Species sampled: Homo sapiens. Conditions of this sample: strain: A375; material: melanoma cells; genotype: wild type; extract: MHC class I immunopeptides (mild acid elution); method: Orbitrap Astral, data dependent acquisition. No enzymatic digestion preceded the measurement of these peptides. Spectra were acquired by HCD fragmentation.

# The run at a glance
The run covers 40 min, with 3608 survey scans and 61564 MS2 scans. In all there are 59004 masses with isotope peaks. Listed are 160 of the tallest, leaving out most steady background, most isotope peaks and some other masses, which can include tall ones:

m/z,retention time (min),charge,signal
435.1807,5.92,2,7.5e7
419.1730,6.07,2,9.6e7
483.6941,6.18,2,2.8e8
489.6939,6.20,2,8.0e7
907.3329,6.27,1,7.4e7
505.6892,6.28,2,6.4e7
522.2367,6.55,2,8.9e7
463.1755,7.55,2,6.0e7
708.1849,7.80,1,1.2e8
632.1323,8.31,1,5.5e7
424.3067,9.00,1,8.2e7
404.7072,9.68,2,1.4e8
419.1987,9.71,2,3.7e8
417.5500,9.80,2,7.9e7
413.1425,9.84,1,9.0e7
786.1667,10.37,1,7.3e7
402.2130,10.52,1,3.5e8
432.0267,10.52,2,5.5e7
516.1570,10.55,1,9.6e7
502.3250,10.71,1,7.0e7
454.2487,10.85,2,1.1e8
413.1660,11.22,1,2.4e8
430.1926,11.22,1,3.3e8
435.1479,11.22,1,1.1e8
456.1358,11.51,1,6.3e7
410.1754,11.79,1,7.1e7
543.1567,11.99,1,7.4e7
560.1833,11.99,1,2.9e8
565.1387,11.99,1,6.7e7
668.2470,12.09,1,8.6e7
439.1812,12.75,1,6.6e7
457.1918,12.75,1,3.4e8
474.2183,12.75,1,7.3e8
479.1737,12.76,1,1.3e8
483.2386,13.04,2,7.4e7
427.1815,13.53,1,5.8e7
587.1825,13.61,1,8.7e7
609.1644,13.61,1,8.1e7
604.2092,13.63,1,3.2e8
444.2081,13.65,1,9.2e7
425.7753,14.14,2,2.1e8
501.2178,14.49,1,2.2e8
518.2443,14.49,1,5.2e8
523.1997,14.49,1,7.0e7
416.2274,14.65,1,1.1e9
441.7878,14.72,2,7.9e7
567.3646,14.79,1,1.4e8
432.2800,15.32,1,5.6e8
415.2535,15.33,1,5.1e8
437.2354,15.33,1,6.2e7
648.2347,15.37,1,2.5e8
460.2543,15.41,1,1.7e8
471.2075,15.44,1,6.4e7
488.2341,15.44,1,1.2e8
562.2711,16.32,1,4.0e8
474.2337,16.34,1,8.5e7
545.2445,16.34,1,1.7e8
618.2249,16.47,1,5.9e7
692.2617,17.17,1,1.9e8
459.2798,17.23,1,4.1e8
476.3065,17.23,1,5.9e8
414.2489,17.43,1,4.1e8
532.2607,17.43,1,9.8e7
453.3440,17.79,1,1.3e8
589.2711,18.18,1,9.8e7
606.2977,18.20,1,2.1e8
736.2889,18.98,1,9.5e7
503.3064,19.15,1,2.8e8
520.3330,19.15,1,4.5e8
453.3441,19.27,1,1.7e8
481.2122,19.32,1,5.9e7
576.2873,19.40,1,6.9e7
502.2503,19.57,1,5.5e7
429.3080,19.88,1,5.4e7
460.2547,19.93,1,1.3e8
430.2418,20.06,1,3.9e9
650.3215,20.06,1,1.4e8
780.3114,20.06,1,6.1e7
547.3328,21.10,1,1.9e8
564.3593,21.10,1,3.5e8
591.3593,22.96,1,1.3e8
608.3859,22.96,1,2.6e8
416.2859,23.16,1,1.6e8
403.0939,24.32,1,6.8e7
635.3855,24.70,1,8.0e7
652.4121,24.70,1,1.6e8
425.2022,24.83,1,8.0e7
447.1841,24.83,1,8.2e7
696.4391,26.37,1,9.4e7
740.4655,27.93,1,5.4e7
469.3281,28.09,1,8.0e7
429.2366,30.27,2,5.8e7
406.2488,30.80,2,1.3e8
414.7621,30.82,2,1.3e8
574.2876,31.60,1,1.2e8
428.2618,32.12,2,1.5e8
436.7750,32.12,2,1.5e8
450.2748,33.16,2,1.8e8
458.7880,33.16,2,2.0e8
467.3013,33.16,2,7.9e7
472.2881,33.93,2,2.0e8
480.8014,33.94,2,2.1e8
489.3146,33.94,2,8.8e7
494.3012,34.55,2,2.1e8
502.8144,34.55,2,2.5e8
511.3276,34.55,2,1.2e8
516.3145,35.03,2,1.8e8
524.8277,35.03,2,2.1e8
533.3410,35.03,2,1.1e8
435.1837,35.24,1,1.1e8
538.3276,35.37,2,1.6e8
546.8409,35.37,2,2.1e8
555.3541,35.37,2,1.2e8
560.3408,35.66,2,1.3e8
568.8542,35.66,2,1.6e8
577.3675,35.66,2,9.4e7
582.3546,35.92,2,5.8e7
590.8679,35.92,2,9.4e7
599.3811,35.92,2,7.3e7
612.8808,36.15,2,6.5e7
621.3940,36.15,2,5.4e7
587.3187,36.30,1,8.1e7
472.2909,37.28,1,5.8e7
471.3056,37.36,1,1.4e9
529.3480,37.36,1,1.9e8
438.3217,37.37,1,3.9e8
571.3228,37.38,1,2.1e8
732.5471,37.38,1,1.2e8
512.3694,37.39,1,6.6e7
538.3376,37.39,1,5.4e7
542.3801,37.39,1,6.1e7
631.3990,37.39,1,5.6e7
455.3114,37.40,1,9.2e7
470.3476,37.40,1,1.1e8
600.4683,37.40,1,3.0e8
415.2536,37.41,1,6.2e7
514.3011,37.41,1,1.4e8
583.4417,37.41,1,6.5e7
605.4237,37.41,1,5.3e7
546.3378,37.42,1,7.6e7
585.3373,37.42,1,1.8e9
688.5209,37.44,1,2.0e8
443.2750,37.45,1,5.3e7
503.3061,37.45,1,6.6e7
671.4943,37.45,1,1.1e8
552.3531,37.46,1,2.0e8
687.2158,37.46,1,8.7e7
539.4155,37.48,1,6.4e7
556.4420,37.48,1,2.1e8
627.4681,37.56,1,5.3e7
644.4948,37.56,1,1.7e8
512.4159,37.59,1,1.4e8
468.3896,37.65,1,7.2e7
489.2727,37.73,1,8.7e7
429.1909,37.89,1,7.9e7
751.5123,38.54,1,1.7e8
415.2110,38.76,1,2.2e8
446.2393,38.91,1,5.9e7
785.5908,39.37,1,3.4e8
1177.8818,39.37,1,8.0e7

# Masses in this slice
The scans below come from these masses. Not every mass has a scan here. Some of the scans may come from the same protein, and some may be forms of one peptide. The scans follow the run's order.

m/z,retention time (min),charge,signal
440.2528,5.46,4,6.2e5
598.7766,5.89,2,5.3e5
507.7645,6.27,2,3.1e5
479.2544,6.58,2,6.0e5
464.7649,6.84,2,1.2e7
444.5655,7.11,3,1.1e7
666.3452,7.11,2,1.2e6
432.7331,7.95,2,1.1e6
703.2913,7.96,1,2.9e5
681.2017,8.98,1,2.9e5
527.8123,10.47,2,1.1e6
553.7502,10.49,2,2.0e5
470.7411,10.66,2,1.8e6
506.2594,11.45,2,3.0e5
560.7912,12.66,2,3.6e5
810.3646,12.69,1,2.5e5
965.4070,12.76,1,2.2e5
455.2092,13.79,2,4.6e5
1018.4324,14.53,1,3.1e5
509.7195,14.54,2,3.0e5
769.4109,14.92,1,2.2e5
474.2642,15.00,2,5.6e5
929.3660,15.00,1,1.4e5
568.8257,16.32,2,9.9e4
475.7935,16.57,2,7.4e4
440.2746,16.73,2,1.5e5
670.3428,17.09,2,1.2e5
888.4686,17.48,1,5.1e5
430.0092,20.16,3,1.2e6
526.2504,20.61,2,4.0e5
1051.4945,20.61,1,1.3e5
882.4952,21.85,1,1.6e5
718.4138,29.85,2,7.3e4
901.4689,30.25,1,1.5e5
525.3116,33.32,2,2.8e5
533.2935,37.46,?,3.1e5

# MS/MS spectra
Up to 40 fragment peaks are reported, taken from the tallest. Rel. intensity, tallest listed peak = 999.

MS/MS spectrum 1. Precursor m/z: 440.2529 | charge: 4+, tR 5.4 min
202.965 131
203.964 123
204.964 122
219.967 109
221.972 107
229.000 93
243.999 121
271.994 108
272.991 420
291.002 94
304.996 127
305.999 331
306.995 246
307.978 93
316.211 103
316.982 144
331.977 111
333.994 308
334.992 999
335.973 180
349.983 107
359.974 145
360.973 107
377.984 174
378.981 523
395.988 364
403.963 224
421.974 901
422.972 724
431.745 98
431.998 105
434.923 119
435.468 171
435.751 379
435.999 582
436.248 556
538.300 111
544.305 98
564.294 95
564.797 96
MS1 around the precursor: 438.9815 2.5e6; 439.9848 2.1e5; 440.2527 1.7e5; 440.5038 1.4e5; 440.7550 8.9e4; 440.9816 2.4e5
Possible peptides:
1. KRAKEAAEQDVEKKK: 0.60
Protein: Large ribosomal subunit protein eL13 (RPL13, P26373), if the peptide is right
Fragment annotation:
316.211	y5^2+
435.751	prec-H2O^4+
435.999	prec-NH3^4+
436.248	prec-NH3^4+ 13C
564.294	b10^2+
564.797	y10-NH3^2+

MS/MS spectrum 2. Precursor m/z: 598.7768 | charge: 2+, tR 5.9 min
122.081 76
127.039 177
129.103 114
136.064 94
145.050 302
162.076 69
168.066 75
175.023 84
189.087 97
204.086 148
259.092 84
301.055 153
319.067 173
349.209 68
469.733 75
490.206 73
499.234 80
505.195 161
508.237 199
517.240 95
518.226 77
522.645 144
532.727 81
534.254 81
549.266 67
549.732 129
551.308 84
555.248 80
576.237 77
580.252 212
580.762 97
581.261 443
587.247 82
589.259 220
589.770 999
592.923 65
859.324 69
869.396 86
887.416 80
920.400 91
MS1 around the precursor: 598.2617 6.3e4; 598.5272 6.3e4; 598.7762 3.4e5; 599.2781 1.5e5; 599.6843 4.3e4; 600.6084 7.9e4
Possible peptides:
1. EENEEKKQY: 0.95
Protein: FERM domain-containing protein 6 (FRMD6, Q96NE9)
Fragment annotation:
259.092	b2
469.733	y7^2+
499.234	b8-H2O^2+
508.237	b8^2+
534.254	y8^2+
589.770	prec-H2O^2+
869.396	b7-H2O
887.416	b7

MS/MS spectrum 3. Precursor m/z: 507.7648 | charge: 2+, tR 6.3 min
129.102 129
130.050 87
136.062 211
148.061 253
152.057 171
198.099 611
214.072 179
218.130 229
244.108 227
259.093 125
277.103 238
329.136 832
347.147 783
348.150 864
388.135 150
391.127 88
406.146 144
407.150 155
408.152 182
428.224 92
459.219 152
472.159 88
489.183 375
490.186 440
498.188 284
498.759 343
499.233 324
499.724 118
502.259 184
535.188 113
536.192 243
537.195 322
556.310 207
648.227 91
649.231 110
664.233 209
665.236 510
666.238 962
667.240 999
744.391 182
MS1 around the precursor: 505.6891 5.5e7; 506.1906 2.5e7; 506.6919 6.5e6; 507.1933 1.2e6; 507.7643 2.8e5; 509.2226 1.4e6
Possible peptides:
1. AAQTSPSPKAG: 0.30
Protein: ATP synthase F(1) complex subunit beta, mitochondrial (ATP5F1B, P06576), if the peptide is right
Fragment annotation:
459.219	b5
498.759	prec-H2O^2+
556.310	y6
744.391	y8

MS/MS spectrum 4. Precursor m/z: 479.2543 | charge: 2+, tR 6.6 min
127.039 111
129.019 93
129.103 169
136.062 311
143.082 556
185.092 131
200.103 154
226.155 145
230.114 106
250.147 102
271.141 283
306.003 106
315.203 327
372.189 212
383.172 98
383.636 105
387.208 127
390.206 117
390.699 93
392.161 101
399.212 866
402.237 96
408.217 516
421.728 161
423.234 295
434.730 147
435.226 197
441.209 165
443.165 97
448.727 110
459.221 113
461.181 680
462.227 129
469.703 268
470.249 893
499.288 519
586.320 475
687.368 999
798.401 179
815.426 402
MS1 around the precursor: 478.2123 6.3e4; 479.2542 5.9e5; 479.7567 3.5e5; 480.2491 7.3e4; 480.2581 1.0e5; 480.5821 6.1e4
Possible peptides:
1. AAQTSPSPKA: 0.99
Protein: ATP synthase F(1) complex subunit beta, mitochondrial (ATP5F1B, P06576)
Fragment annotation:
143.082	b2
185.092	int. SP
200.103	int. AQ
226.155	int. PK
230.114	int. QT
250.147	y5^2+
271.141	b3
315.203	y3
372.189	b4
399.212	y8-H2O^2+
402.237	y4
408.217	y8^2+
434.730	b9^2+
435.226	y9-NH3^2+
441.209	b5-H2O
459.221	b5
470.249	prec-H2O^2+
499.288	y5
586.320	y6
687.368	y7
798.401	y8-NH3
815.426	y8

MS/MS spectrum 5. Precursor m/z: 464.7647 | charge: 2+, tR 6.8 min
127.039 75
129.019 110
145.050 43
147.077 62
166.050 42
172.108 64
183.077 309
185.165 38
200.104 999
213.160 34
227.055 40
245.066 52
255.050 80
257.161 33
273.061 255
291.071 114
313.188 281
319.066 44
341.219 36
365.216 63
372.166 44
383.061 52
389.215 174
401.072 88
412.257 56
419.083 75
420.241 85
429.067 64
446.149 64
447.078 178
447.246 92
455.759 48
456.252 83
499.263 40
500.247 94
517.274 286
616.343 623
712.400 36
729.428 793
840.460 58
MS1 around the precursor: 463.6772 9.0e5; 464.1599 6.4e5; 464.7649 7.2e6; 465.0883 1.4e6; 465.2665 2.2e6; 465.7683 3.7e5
Possible peptides:
1. AQIVQKGGQ: 0.99
Protein: Mitochondrial import inner membrane translocase subunit Tim8 B (TIMM8B, Q9Y5J9)
Fragment annotation:
147.077	y1
172.108	a2
183.077	b2-NH3
185.165	int. IV-CO
200.104	b2
213.160	int. IV
257.161	int. QK
313.188	b3
341.219	int. QIV
365.216	y7^2+
389.215	y4
412.257	b4
455.759	prec-H2O^2+
456.252	prec-NH3^2+
500.247	y5-NH3
517.274	y5
616.343	y6
712.400	y7-NH3
729.428	y7
840.460	y8-NH3

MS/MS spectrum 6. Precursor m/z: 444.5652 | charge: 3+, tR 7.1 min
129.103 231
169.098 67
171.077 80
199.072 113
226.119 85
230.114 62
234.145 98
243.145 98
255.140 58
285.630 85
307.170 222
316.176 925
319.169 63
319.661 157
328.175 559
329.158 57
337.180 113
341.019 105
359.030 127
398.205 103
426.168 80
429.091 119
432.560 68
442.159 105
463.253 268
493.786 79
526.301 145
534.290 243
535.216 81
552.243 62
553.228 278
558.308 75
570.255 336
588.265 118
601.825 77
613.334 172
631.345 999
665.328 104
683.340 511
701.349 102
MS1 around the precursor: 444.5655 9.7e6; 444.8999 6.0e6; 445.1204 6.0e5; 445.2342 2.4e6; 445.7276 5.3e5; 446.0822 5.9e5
Possible peptides:
1. ESENKIPATQKS: 0.99
Protein: Heat shock factor-binding protein 1 (HSBP1, O75506)
Fragment annotation:
169.098	int. PA
199.072	b2-H2O
230.114	int. TQ
234.145	y2
243.145	int. NK
285.630	b5-H2O^2+
307.170	y6-H2O^2+
316.176	y6^2+
398.205	int. PATQ
442.159	b4-H2O
463.253	y4
493.786	y9^2+
526.301	int. PATQK
534.290	y5
558.308	y10^2+
570.255	b5-H2O
588.265	b5
601.825	y11^2+
613.334	y6-H2O
631.345	y6
683.340	b6-H2O
701.349	b6

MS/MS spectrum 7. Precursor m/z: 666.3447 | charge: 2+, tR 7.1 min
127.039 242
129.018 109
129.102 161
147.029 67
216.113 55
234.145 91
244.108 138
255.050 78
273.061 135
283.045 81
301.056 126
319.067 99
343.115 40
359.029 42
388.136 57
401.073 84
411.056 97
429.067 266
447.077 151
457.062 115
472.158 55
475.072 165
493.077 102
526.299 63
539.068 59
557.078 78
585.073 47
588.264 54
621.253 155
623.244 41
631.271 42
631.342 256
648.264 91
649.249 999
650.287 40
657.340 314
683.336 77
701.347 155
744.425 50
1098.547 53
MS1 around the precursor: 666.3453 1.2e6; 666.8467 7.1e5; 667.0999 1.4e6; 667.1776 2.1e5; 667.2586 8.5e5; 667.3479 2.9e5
The same neutral mass as scan 6, in a different charge state and at about the same time. Recurring here: scan 6's b5, b6, y2 and y6.
Possible peptides:
1. ESENKIPATQKS: 0.90
Protein: Heat shock factor-binding protein 1 (HSBP1, O75506)
Fragment annotation:
234.145	y2
526.299	int. PATQK
588.264	b5
631.342	y6
657.340	prec-H2O^2+
683.336	b6-H2O
701.347	b6
744.425	y7
1098.547	b10

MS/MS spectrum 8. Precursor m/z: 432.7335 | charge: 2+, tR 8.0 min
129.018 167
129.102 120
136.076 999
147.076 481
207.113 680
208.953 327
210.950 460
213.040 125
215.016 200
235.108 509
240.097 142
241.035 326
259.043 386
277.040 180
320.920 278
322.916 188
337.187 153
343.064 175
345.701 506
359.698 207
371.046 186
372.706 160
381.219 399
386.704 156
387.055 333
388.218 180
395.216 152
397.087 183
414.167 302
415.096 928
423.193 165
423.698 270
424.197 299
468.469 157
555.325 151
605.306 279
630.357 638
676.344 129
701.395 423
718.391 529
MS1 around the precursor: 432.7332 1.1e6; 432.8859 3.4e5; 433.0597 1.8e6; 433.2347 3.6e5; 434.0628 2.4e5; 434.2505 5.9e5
Possible peptides:
1. YANKQLAG: 0.99
Protein: Alpha-N-acetylglucosaminidase (NAGLU, P54802)
Fragment annotation:
136.076	immonium Y
147.076	y2
207.113	a2
235.108	b2
359.698	b6^2+
386.704	b7-NH3^2+
388.218	y4
395.216	b7^2+
605.306	b5
630.357	y6
701.395	y7
718.391	b6

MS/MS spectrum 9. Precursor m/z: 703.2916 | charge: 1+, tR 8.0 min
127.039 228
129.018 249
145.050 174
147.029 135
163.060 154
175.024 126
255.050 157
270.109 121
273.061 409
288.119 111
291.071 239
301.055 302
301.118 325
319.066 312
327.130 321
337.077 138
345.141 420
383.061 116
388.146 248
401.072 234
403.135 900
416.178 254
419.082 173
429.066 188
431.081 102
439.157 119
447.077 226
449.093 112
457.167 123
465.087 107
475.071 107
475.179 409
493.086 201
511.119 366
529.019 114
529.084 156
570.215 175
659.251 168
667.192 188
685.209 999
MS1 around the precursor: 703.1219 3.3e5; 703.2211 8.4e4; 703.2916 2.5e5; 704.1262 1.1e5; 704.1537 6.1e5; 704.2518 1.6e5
Possible peptides:
1. (+42.01)-ASSGAGDP: 0.65
2. ETGGNEP: 0.25
Another sequence also explains some of the peaks.
Protein: Cytochrome c oxidase assembly factor 3 homolog, mitochondrial (COA3, Q9Y2R0), if the peptide is right
Fragment annotation (best match):
270.109	y3-H2O
288.119	b3
327.130	b4-H2O
345.141	b4
416.178	b5
570.215	b7-H2O

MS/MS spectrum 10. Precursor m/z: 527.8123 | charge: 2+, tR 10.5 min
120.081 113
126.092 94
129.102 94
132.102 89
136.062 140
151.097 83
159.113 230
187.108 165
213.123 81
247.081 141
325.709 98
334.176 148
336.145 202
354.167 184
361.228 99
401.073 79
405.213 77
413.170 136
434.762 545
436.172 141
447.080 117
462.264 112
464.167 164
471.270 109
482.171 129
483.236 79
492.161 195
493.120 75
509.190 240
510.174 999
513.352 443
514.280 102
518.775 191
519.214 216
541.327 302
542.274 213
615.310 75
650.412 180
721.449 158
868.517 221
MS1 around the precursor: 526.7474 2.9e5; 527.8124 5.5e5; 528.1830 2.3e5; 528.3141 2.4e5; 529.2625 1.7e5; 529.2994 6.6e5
Possible peptides:
1. SVFAHPRKL: 0.99
Protein: Melanoma-associated antigen 2 (MAGEA2, P43356) (or a close relative)
Fragment annotation:
120.081	immonium F
132.102	y1
159.113	a2
187.108	b2
325.709	y5^2+
334.176	b3
361.228	y6^2+
405.213	b4
434.762	y7^2+
462.264	b8^2+
513.352	y4
514.280	a5
542.274	b5
650.412	y5
721.449	y6
868.517	y7

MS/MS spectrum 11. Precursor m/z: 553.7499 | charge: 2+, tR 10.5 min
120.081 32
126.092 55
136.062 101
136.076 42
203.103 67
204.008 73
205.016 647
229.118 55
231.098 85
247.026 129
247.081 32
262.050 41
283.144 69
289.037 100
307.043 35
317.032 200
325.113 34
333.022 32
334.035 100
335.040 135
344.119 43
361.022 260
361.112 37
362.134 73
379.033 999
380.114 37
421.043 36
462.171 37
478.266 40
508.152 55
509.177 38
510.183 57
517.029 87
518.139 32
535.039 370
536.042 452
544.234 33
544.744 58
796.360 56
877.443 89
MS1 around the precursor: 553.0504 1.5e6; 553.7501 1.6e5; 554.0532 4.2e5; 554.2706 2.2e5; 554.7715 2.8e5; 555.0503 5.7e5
Possible peptides:
1. FYEQNSRY: 0.60
Protein: Alpha-N-acetylglucosaminidase (NAGLU, P54802), if the peptide is right
Fragment annotation:
120.081	immonium F
136.076	immonium Y
283.144	a2
544.744	prec-H2O^2+
796.360	y6

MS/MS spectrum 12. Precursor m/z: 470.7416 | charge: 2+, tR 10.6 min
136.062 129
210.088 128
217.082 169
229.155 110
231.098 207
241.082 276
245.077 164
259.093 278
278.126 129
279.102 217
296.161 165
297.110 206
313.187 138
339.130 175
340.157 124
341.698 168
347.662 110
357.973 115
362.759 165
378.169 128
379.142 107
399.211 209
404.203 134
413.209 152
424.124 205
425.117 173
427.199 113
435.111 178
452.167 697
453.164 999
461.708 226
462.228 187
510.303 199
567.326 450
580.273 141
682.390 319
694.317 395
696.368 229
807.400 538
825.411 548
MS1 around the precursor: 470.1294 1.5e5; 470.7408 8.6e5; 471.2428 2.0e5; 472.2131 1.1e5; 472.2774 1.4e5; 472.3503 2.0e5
Possible peptides:
1. EEGPGKNLP: 0.85
Protein: Cytochrome c oxidase subunit 7C, mitochondrial (COX7C, P15954)
Fragment annotation:
229.155	y2
231.098	a2
241.082	b2-H2O
259.093	b2
313.187	y6^2+
341.698	y7^2+
347.662	b7-H2O^2+
404.203	b8-H2O^2+
413.209	b8^2+
462.228	prec-NH3^2+
510.303	int. PGKNL
580.273	b6-H2O
682.390	y7
694.317	b7-H2O
807.400	b8-H2O
825.411	b8

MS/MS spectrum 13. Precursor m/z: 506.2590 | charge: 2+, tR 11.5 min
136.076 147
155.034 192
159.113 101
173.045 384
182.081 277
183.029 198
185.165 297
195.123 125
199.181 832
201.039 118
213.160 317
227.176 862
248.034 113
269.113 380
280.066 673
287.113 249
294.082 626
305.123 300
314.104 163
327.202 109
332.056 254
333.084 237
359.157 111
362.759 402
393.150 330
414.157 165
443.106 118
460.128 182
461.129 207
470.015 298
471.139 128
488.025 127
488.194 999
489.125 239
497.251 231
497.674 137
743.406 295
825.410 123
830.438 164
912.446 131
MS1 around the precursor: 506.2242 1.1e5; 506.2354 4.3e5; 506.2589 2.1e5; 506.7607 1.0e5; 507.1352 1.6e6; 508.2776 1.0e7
Possible peptides:
1. VSERTGISY: 0.99
Protein: Inter-alpha-trypsin inhibitor heavy chain H6 (ITIH6, Q6UXX5)
Fragment annotation:
136.076	immonium Y
159.113	a2
182.081	y1
269.113	y2
497.251	prec-H2O^2+
743.406	b7
825.410	y7
830.438	b8
912.446	y8

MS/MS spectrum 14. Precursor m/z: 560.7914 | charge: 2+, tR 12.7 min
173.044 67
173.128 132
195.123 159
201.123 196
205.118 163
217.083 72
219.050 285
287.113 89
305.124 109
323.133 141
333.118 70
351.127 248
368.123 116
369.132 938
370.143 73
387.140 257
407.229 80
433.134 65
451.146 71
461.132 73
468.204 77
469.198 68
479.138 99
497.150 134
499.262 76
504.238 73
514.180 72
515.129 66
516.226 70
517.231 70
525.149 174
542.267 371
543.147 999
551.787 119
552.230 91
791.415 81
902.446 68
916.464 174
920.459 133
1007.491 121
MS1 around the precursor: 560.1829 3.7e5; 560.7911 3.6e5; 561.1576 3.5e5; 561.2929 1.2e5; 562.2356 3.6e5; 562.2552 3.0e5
Possible peptides:
1. LSEEDKLTVS: 0.90
Protein: ATP synthase F(1) complex subunit beta, mitochondrial (ATP5F1B, P06576)
Fragment annotation:
173.128	a2
201.123	b2
205.118	y2
499.262	b9-H2O^2+
551.787	prec-H2O^2+
791.415	y7
902.446	y8-H2O
916.464	b8
920.459	y8
1007.491	y9

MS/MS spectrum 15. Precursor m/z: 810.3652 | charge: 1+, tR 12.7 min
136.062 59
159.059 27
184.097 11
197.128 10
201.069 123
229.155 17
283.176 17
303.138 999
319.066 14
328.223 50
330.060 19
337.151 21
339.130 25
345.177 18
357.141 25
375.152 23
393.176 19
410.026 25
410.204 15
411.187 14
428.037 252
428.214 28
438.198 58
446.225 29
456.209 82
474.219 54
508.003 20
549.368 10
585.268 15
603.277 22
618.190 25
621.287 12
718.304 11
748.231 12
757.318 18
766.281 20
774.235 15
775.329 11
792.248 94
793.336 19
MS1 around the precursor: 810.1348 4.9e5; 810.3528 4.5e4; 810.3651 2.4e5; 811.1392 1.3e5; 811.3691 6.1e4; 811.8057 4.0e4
Possible peptides:
1. EGSTVFNG: 0.90
Protein: ATP synthase F(0) complex subunit C3, mitochondrial (ATP5MC3, P48201)
Fragment annotation:
337.151	y3
357.141	b4-H2O
375.152	b4
446.225	a5
456.209	b5-H2O
474.219	b5
603.277	b6-H2O
621.287	b6
718.304	b7-NH3
793.336	prec-NH3

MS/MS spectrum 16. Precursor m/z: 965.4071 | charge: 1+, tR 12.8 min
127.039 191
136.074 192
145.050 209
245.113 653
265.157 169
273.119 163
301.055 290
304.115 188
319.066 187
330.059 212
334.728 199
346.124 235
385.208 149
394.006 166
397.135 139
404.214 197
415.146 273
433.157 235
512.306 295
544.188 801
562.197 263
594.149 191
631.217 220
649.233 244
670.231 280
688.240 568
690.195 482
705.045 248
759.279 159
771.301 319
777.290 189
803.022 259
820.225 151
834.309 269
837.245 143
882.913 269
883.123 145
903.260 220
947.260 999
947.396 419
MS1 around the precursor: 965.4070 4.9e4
Possible peptides:
1. (+42.01)-SDTSESGAGL: 0.99
Protein: Melanoma-associated antigen D2 (MAGED2, Q9UNF1)
Fragment annotation:
273.119	int. SGAG
304.115	int. DTS
346.124	b3
404.214	y5
433.157	b4
544.188	b5-H2O
562.197	b5
631.217	b6-H2O
649.233	b6
688.240	b7-H2O
759.279	b8-H2O
777.290	b8
834.309	b9
947.396	prec-H2O

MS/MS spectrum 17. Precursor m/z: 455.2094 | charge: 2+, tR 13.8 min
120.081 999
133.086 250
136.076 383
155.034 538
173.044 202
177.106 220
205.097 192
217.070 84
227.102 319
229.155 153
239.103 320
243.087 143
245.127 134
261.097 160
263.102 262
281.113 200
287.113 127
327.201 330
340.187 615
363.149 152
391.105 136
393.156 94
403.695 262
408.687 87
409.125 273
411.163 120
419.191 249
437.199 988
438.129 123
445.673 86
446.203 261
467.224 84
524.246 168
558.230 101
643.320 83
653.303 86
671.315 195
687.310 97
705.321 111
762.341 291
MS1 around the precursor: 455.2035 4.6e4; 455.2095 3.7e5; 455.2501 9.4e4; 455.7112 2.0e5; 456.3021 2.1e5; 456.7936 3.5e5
Possible peptides:
1. FGTDHIYG: 0.99
Protein: Alpha-N-acetylglucosaminidase (NAGLU, P54802)
Fragment annotation:
120.081	immonium F
136.076	immonium Y
205.097	b2
239.103	y2
245.127	y4^2+
408.687	b7-H2O^2+
411.163	int. GTDH
446.203	prec-H2O^2+
467.224	int. TDHI
558.230	b5
643.320	a6
653.303	b6-H2O
671.315	b6
687.310	y6-H2O
705.321	y6
762.341	y7

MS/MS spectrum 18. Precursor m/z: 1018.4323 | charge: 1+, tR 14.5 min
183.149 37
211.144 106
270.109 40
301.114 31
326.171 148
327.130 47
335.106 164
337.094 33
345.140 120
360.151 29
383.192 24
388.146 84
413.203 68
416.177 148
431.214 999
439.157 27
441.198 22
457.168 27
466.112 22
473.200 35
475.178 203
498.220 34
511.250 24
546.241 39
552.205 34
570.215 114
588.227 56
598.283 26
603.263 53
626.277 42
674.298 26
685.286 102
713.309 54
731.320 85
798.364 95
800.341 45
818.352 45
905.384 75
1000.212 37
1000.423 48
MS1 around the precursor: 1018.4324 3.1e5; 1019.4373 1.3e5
Possible peptides:
1. (+42.01)-ASSGAGDPLDS: 0.99
Protein: Cytochrome c oxidase assembly factor 3 homolog, mitochondrial (COA3, Q9Y2R0)
Fragment annotation:
183.149	int. PL-CO
211.144	int. PL
270.109	int. GDP
301.114	int. GAGD
326.171	int. DPL
345.140	b4
383.192	int. GDPL
413.203	y4-H2O
416.177	b5
431.214	y4
441.198	int. DPLD
473.200	b6
546.241	y5
570.215	b7-H2O
588.227	b7
603.263	y6
674.298	y7
713.309	y8-H2O
731.320	y8
798.364	b9
800.341	y9-H2O
818.352	y9
905.384	y10
1000.423	prec-H2O

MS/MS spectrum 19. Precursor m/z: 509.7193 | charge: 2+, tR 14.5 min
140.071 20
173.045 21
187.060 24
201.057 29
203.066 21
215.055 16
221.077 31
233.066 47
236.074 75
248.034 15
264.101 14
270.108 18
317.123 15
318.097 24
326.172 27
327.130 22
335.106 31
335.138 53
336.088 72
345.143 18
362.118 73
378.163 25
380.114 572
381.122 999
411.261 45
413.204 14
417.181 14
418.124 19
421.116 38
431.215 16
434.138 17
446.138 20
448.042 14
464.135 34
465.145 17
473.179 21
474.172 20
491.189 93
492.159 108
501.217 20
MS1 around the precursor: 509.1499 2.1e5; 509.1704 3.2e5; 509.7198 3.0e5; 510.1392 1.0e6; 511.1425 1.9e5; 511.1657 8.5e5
Possible peptides:
1. (+42.01)-ASSGAGDPLDS: 0.90
Protein: Cytochrome c oxidase assembly factor 3 homolog, mitochondrial (COA3, Q9Y2R0)
Fragment annotation:
203.066	y2-H2O
221.077	y2
270.108	b3-H2O
327.130	b4-H2O
345.143	b4
413.204	y4-H2O
431.215	y4

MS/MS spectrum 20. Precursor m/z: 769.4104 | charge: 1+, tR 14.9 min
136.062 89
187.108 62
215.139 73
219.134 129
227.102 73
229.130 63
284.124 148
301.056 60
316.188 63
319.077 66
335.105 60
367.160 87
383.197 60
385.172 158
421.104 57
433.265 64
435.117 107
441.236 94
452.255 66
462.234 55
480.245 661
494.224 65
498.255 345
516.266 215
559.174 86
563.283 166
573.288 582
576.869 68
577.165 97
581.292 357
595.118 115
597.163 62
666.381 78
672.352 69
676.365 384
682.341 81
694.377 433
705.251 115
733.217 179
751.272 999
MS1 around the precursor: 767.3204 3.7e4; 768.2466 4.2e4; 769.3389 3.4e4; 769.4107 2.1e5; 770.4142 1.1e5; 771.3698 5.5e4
Possible peptides:
1. PVGPETLG: 0.99
Protein: ATP synthase F(1) complex subunit beta, mitochondrial (ATP5F1B, P06576)
Fragment annotation:
215.139	int. TL
227.102	int. PE
284.124	int. GPE
385.172	int. GPET
441.236	int. PETL
462.234	b5-H2O
480.245	b5
498.255	y5-H2O
516.266	y5
563.283	b6-H2O
573.288	y6
581.292	b6
666.381	a7
672.352	y7
676.365	b7-H2O
694.377	b7

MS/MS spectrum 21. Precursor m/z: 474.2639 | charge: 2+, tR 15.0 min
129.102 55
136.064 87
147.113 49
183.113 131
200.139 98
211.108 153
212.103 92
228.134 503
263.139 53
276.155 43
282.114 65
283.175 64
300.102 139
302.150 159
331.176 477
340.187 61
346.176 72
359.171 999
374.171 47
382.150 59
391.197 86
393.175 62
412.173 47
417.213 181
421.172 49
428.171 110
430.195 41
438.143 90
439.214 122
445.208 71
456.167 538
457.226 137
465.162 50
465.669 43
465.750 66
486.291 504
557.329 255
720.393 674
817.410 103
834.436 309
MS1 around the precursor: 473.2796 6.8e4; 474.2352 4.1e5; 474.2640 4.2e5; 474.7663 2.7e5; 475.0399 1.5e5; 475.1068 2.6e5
Possible peptides:
1. LNYAPLEK: 0.99
Protein: DNA-directed RNA polymerases I, II, and III subunit RPABC5 (POLR2L, P62875)
Fragment annotation:
129.102	y1-H2O
147.113	y1
200.139	a2
211.108	b2-NH3
228.134	b2
276.155	y2
340.187	int. PLE
374.171	b3-NH3
391.197	b3
445.208	b4-NH3
465.750	prec-NH3^2+
486.291	y4
557.329	y5
720.393	y6
817.410	y7-NH3
834.436	y7

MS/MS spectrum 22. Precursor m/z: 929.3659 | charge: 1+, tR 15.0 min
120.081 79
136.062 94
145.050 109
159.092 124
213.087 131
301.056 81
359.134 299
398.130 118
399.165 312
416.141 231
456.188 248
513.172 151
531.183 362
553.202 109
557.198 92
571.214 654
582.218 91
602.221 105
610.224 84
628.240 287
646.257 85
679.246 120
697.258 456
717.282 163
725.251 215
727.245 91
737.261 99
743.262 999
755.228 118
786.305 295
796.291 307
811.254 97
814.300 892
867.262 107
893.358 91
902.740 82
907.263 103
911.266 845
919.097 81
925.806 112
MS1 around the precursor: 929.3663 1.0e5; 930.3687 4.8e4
Possible peptides:
1. PDWGDGDAP: 0.99
Protein: CCAAT/enhancer-binding protein delta (CEBPD, P49716)
Fragment annotation:
159.092	immonium W
213.087	b2
359.134	int. DWG
399.165	b3
456.188	b4
553.202	b5-H2O
571.214	b5
610.224	b6-H2O
628.240	b6
717.282	y7
725.251	b7-H2O
743.262	b7
786.305	a8
796.291	b8-H2O
814.300	b8

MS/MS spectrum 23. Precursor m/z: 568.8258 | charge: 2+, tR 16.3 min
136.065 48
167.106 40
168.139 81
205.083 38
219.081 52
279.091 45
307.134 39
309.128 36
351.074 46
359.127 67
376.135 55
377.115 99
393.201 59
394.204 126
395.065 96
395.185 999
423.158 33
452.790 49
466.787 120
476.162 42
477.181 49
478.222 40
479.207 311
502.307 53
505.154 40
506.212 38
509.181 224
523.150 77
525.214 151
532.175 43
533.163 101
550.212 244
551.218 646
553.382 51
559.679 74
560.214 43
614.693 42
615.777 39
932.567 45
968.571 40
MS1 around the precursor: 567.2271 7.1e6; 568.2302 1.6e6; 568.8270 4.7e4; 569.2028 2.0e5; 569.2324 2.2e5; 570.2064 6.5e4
Possible peptides:
1. VARLLGPGPAAD: 0.90
Protein: Alpha-N-acetylglucosaminidase (NAGLU, P54802)
Fragment annotation:
205.083	y2
466.787	b10^2+
502.307	b11^2+
553.382	b5
932.567	b10

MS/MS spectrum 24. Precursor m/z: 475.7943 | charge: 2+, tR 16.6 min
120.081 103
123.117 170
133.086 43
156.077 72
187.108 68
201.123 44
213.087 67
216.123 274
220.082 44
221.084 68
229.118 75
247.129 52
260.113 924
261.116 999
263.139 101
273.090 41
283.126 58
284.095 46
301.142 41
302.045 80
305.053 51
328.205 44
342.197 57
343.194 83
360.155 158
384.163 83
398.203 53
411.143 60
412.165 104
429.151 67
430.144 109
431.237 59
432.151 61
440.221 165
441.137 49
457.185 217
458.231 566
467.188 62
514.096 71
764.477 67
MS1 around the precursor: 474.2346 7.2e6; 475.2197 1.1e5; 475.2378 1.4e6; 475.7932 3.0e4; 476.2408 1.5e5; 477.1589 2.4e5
Possible peptides:
1. VARLLGPGPA: 0.60
Protein: Alpha-N-acetylglucosaminidase (NAGLU, P54802), if the peptide is right
Fragment annotation:
187.108	y2
398.203	y5
764.477	b8

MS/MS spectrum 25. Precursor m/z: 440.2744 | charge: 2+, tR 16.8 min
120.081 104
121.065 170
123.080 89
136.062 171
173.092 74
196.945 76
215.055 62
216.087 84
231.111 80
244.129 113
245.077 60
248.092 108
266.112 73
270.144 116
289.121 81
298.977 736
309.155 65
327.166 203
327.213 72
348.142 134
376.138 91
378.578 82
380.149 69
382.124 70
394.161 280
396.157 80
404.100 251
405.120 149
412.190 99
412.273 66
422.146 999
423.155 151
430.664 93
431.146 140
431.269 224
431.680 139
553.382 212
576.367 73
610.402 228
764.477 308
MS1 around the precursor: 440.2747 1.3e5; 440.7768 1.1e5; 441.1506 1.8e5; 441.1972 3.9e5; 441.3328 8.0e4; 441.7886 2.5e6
Possible peptides:
1. VARLLGPGP: 0.99
Protein: Alpha-N-acetylglucosaminidase (NAGLU, P54802)
Fragment annotation:
173.092	y2
270.144	y3
309.155	y4-H2O
327.166	y4
327.213	b3
431.269	prec-H2O^2+
553.382	b5
610.402	b6
764.477	b8

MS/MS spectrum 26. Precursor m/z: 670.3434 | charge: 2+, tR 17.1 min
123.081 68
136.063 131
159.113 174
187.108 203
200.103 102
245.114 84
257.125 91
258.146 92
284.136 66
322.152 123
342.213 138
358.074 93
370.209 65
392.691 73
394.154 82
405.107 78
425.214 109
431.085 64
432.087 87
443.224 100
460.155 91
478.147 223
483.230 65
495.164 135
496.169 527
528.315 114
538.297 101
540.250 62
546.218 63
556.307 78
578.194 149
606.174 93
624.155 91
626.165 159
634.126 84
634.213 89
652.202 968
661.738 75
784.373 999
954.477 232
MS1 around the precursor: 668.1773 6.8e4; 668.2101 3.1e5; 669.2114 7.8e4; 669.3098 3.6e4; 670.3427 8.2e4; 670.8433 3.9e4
Possible peptides:
1. SVAQGIPFQQHQ: 0.99
Protein: Alpha-N-acetylglucosaminidase (NAGLU, P54802)
Fragment annotation:
159.113	a2
187.108	b2
257.125	int. AQG
258.146	b3
284.136	y2
370.209	int. AQGI
392.691	y6^2+
425.214	b5-H2O
443.224	b5
528.315	a6
538.297	b6-H2O
540.250	y4
556.307	b6
784.373	y6
954.477	y8

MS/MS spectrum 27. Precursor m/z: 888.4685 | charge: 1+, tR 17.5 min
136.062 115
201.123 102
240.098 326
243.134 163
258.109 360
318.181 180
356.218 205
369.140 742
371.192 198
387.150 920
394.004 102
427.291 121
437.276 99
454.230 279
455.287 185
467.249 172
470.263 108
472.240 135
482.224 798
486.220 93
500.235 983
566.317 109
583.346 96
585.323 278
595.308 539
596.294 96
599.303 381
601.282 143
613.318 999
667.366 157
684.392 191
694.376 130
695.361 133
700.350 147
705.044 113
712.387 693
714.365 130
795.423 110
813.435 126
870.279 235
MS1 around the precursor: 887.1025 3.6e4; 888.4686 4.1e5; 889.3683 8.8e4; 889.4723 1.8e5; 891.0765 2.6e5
Possible peptides:
1. EQEILVTG: 0.99
Protein: ATP synthase F(1) complex subunit beta, mitochondrial (ATP5F1B, P06576)
Fragment annotation:
201.123	int. VT
243.134	int. EI
258.109	b2
356.218	int. EIL
371.192	int. QEI
387.150	b3
427.291	int. ILVT
455.287	int. EILV
472.240	a4
482.224	b4-H2O
500.235	b4
585.323	a5
595.308	b5-H2O
596.294	b5-NH3
613.318	b5
684.392	a6
694.376	b6-H2O
695.361	b6-NH3
712.387	b6
795.423	b7-H2O
813.435	b7

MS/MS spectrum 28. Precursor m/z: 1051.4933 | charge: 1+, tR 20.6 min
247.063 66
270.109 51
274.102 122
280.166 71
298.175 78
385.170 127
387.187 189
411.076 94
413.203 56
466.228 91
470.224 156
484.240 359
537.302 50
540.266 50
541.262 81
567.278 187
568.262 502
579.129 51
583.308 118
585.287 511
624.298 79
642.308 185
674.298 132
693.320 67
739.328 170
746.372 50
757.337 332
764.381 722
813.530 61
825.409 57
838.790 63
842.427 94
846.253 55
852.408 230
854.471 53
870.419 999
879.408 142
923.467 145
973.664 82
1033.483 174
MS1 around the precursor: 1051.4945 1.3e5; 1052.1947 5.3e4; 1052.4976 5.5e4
Possible peptides:
1. ATDPVTGDLY: 0.99
Protein: Teneurin-3 (TENM3, Q9P273)
Fragment annotation:
274.102	int. TGD
280.166	int. PVT-H2O
298.175	int. PVT
385.170	b4
387.187	int. TGDL
413.203	int. TDPV
466.228	b5-H2O
470.224	int. PVTGD
484.240	b5
567.278	b6-H2O
568.262	y5
583.308	int. PVTGDL
585.287	b6
624.298	b7-H2O
642.308	b7
739.328	b8-H2O
746.372	y7-H2O
757.337	b8
764.381	y7
842.427	a9
852.408	b9-H2O
870.419	b9
879.408	y8
1033.483	prec-H2O

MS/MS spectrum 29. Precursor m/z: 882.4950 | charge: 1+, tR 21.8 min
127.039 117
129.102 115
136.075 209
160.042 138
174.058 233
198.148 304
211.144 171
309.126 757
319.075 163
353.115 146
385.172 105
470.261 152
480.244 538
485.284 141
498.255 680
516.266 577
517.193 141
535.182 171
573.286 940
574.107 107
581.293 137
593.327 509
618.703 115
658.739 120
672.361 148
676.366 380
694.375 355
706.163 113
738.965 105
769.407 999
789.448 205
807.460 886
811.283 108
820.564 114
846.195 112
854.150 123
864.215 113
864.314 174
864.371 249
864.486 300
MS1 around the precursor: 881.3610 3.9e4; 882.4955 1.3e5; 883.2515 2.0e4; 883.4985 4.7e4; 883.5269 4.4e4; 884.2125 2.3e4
Relative to scan 20, this peptide measures about 113.08 Da heavier. Shared peaks include that scan's y5, y6 and y7. Moved by the same mass: scan 20's b5 to 593.327 (b6 here), b6 to 694.375 (b7 here), b7 to 807.460 (b8 here).
Possible peptides:
1. IPVGPETLG: 0.99
Protein: ATP synthase F(1) complex subunit beta, mitochondrial (ATP5F1B, P06576)
Fragment annotation:
211.144	b2
385.172	int. GPET
480.244	int. PVGPE
498.255	y5-H2O
516.266	y5
573.286	y6
581.293	int. PVGPET
593.327	b6
672.361	y7
676.366	b7-H2O
694.375	b7
769.407	y8
789.448	b8-H2O
807.460	b8
864.486	prec-H2O

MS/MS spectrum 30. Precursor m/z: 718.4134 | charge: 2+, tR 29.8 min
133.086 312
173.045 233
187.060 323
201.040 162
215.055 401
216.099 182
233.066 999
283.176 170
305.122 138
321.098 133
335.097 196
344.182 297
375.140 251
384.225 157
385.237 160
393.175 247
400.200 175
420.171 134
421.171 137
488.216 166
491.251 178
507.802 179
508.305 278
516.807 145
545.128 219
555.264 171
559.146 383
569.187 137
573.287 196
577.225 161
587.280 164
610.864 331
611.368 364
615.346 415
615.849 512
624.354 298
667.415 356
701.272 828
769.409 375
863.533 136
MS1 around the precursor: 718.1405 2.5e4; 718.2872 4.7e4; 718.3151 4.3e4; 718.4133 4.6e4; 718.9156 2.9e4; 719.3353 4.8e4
Possible peptides:
1. SGAPIKIPVGPETLG: 0.90
Protein: ATP synthase F(1) complex subunit beta, mitochondrial (ATP5F1B, P06576)
Fragment annotation:
216.099	b3
344.182	int. ETL
573.287	y6
610.864	y12^2+
611.368	y12^2+ 13C
615.346	b13-H2O^2+
615.849	b13-H2O^2+ 13C
624.354	b13^2+
667.415	b7
769.409	y8
863.533	b9

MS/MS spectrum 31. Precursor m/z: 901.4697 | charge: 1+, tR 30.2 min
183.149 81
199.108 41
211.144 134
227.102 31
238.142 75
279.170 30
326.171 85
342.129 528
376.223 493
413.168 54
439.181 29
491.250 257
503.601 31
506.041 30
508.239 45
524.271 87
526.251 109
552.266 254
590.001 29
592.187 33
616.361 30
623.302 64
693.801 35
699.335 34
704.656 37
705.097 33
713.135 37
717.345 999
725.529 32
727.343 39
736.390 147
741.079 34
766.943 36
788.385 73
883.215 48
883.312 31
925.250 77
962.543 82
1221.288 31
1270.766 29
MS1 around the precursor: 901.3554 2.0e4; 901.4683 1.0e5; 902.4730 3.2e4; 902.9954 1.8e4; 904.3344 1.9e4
Possible peptides:
1. LAPEDPIF: 0.99
Protein: Alpha-N-acetylglucosaminidase (NAGLU, P54802)
Fragment annotation:
183.149	int. PI-CO
199.108	int. PE-CO
211.144	int. PI
227.102	int. PE
279.170	y2
326.171	int. DPI
342.129	int. PED
376.223	y3
413.168	int. APED
439.181	int. PEDP
491.250	y4
508.239	b5-H2O
526.251	b5
552.266	int. PEDPI
623.302	b6
699.335	y6-H2O
717.345	y6
736.390	b7
788.385	y7

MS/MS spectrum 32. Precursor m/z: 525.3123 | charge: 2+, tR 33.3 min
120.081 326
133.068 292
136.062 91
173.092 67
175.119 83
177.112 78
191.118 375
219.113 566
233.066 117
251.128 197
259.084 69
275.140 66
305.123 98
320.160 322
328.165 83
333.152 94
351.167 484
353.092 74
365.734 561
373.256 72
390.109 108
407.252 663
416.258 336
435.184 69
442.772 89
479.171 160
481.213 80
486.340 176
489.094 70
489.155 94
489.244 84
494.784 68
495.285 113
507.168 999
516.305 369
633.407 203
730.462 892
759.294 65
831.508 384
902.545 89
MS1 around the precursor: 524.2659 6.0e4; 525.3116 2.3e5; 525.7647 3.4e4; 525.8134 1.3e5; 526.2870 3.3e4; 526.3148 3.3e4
Possible peptides:
1. FATPFLVVR: 0.99
Protein: Cytochrome c oxidase subunit 7C, mitochondrial (COX7C, P15954)
Fragment annotation:
120.081	immonium F
173.092	int. AT
175.119	y1
191.118	a2
219.113	b2
320.160	b3
365.734	y6^2+
373.256	y3
407.252	y7-H2O^2+
416.258	y7^2+
442.772	y8-H2O^2+
486.340	y4
516.305	prec-H2O^2+
633.407	y5
730.462	y6
831.508	y7
902.545	y8

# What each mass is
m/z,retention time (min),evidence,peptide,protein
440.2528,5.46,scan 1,KRAKEAAEQDVEKKK (uncertain),"RPL13, if the peptide is right"
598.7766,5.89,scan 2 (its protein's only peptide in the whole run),EENEEKKQY,FRMD6 (rests on one peptide)
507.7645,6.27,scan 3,AAQTSPSPKAG (only a guess),"ATP5F1B, if the peptide is right"
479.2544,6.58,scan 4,AAQTSPSPKA,ATP5F1B
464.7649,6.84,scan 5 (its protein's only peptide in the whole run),AQIVQKGGQ,TIMM8B (rests on one peptide)
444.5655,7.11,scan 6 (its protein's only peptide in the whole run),ESENKIPATQKS,HSBP1 (rests on one peptide)
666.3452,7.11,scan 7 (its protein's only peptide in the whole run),ESENKIPATQKS,HSBP1 (rests on one peptide)
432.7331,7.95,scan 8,YANKQLAG,NAGLU
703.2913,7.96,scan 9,(+42.01)-ASSGAGDP (uncertain),"COA3, if the peptide is right"
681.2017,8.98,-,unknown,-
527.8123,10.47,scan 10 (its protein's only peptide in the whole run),SVFAHPRKL,MAGEA2 (or a close relative) (rests on one peptide)
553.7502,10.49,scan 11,FYEQNSRY (uncertain),"NAGLU, if the peptide is right"
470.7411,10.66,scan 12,EEGPGKNLP,COX7C
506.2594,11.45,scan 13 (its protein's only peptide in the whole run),VSERTGISY,ITIH6 (rests on one peptide)
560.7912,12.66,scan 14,LSEEDKLTVS,ATP5F1B
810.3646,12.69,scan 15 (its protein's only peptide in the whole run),EGSTVFNG,ATP5MC3 (rests on one peptide)
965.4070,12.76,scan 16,(+42.01)-SDTSESGAGL,MAGED2
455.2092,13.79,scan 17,FGTDHIYG,NAGLU
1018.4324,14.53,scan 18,(+42.01)-ASSGAGDPLDS,COA3
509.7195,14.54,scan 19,(+42.01)-ASSGAGDPLDS,COA3
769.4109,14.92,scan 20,PVGPETLG,ATP5F1B
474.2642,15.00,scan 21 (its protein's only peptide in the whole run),LNYAPLEK,POLR2L (rests on one peptide)
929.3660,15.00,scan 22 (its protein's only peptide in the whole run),PDWGDGDAP,CEBPD (rests on one peptide)
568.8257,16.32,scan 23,VARLLGPGPAAD,NAGLU
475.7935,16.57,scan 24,VARLLGPGPA (uncertain),"NAGLU, if the peptide is right"
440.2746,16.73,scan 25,VARLLGPGP,NAGLU
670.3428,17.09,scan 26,SVAQGIPFQQHQ,NAGLU
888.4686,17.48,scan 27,EQEILVTG,ATP5F1B
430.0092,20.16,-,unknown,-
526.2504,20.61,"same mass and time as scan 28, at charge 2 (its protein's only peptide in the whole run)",ATDPVTGDLY,TENM3 (rests on one peptide)
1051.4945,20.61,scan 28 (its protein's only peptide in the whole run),ATDPVTGDLY,TENM3 (rests on one peptide)
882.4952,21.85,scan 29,IPVGPETLG,ATP5F1B
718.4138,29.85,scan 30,SGAPIKIPVGPETLG,ATP5F1B
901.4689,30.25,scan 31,LAPEDPIF,NAGLU
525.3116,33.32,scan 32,FATPFLVVR,COX7C
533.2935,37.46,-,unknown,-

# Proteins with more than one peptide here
- Scans 4, 14, 20, 27, 29 and 30: 6 peptides of ATP synthase F(1) complex subunit beta, mitochondrial (ATP5F1B, P06576). These scans cover residues 47-56, 128-142, 179-186 and 446-455 of its 529 residues. Scan 3 may belong here too.
- Scans 8, 17, 23, 25, 26 and 31: 6 peptides of Alpha-N-acetylglucosaminidase (NAGLU, P54802). These scans cover residues 36-47, 281-288, 303-310, 658-665 and 685-696 of its 743 residues. Scans 11 and 24 may belong here too.
- Scans 12 and 32: 2 peptides of Cytochrome c oxidase subunit 7C, mitochondrial (COX7C, P15954). These scans cover residues 20-28 and 49-57 of its 63 residues.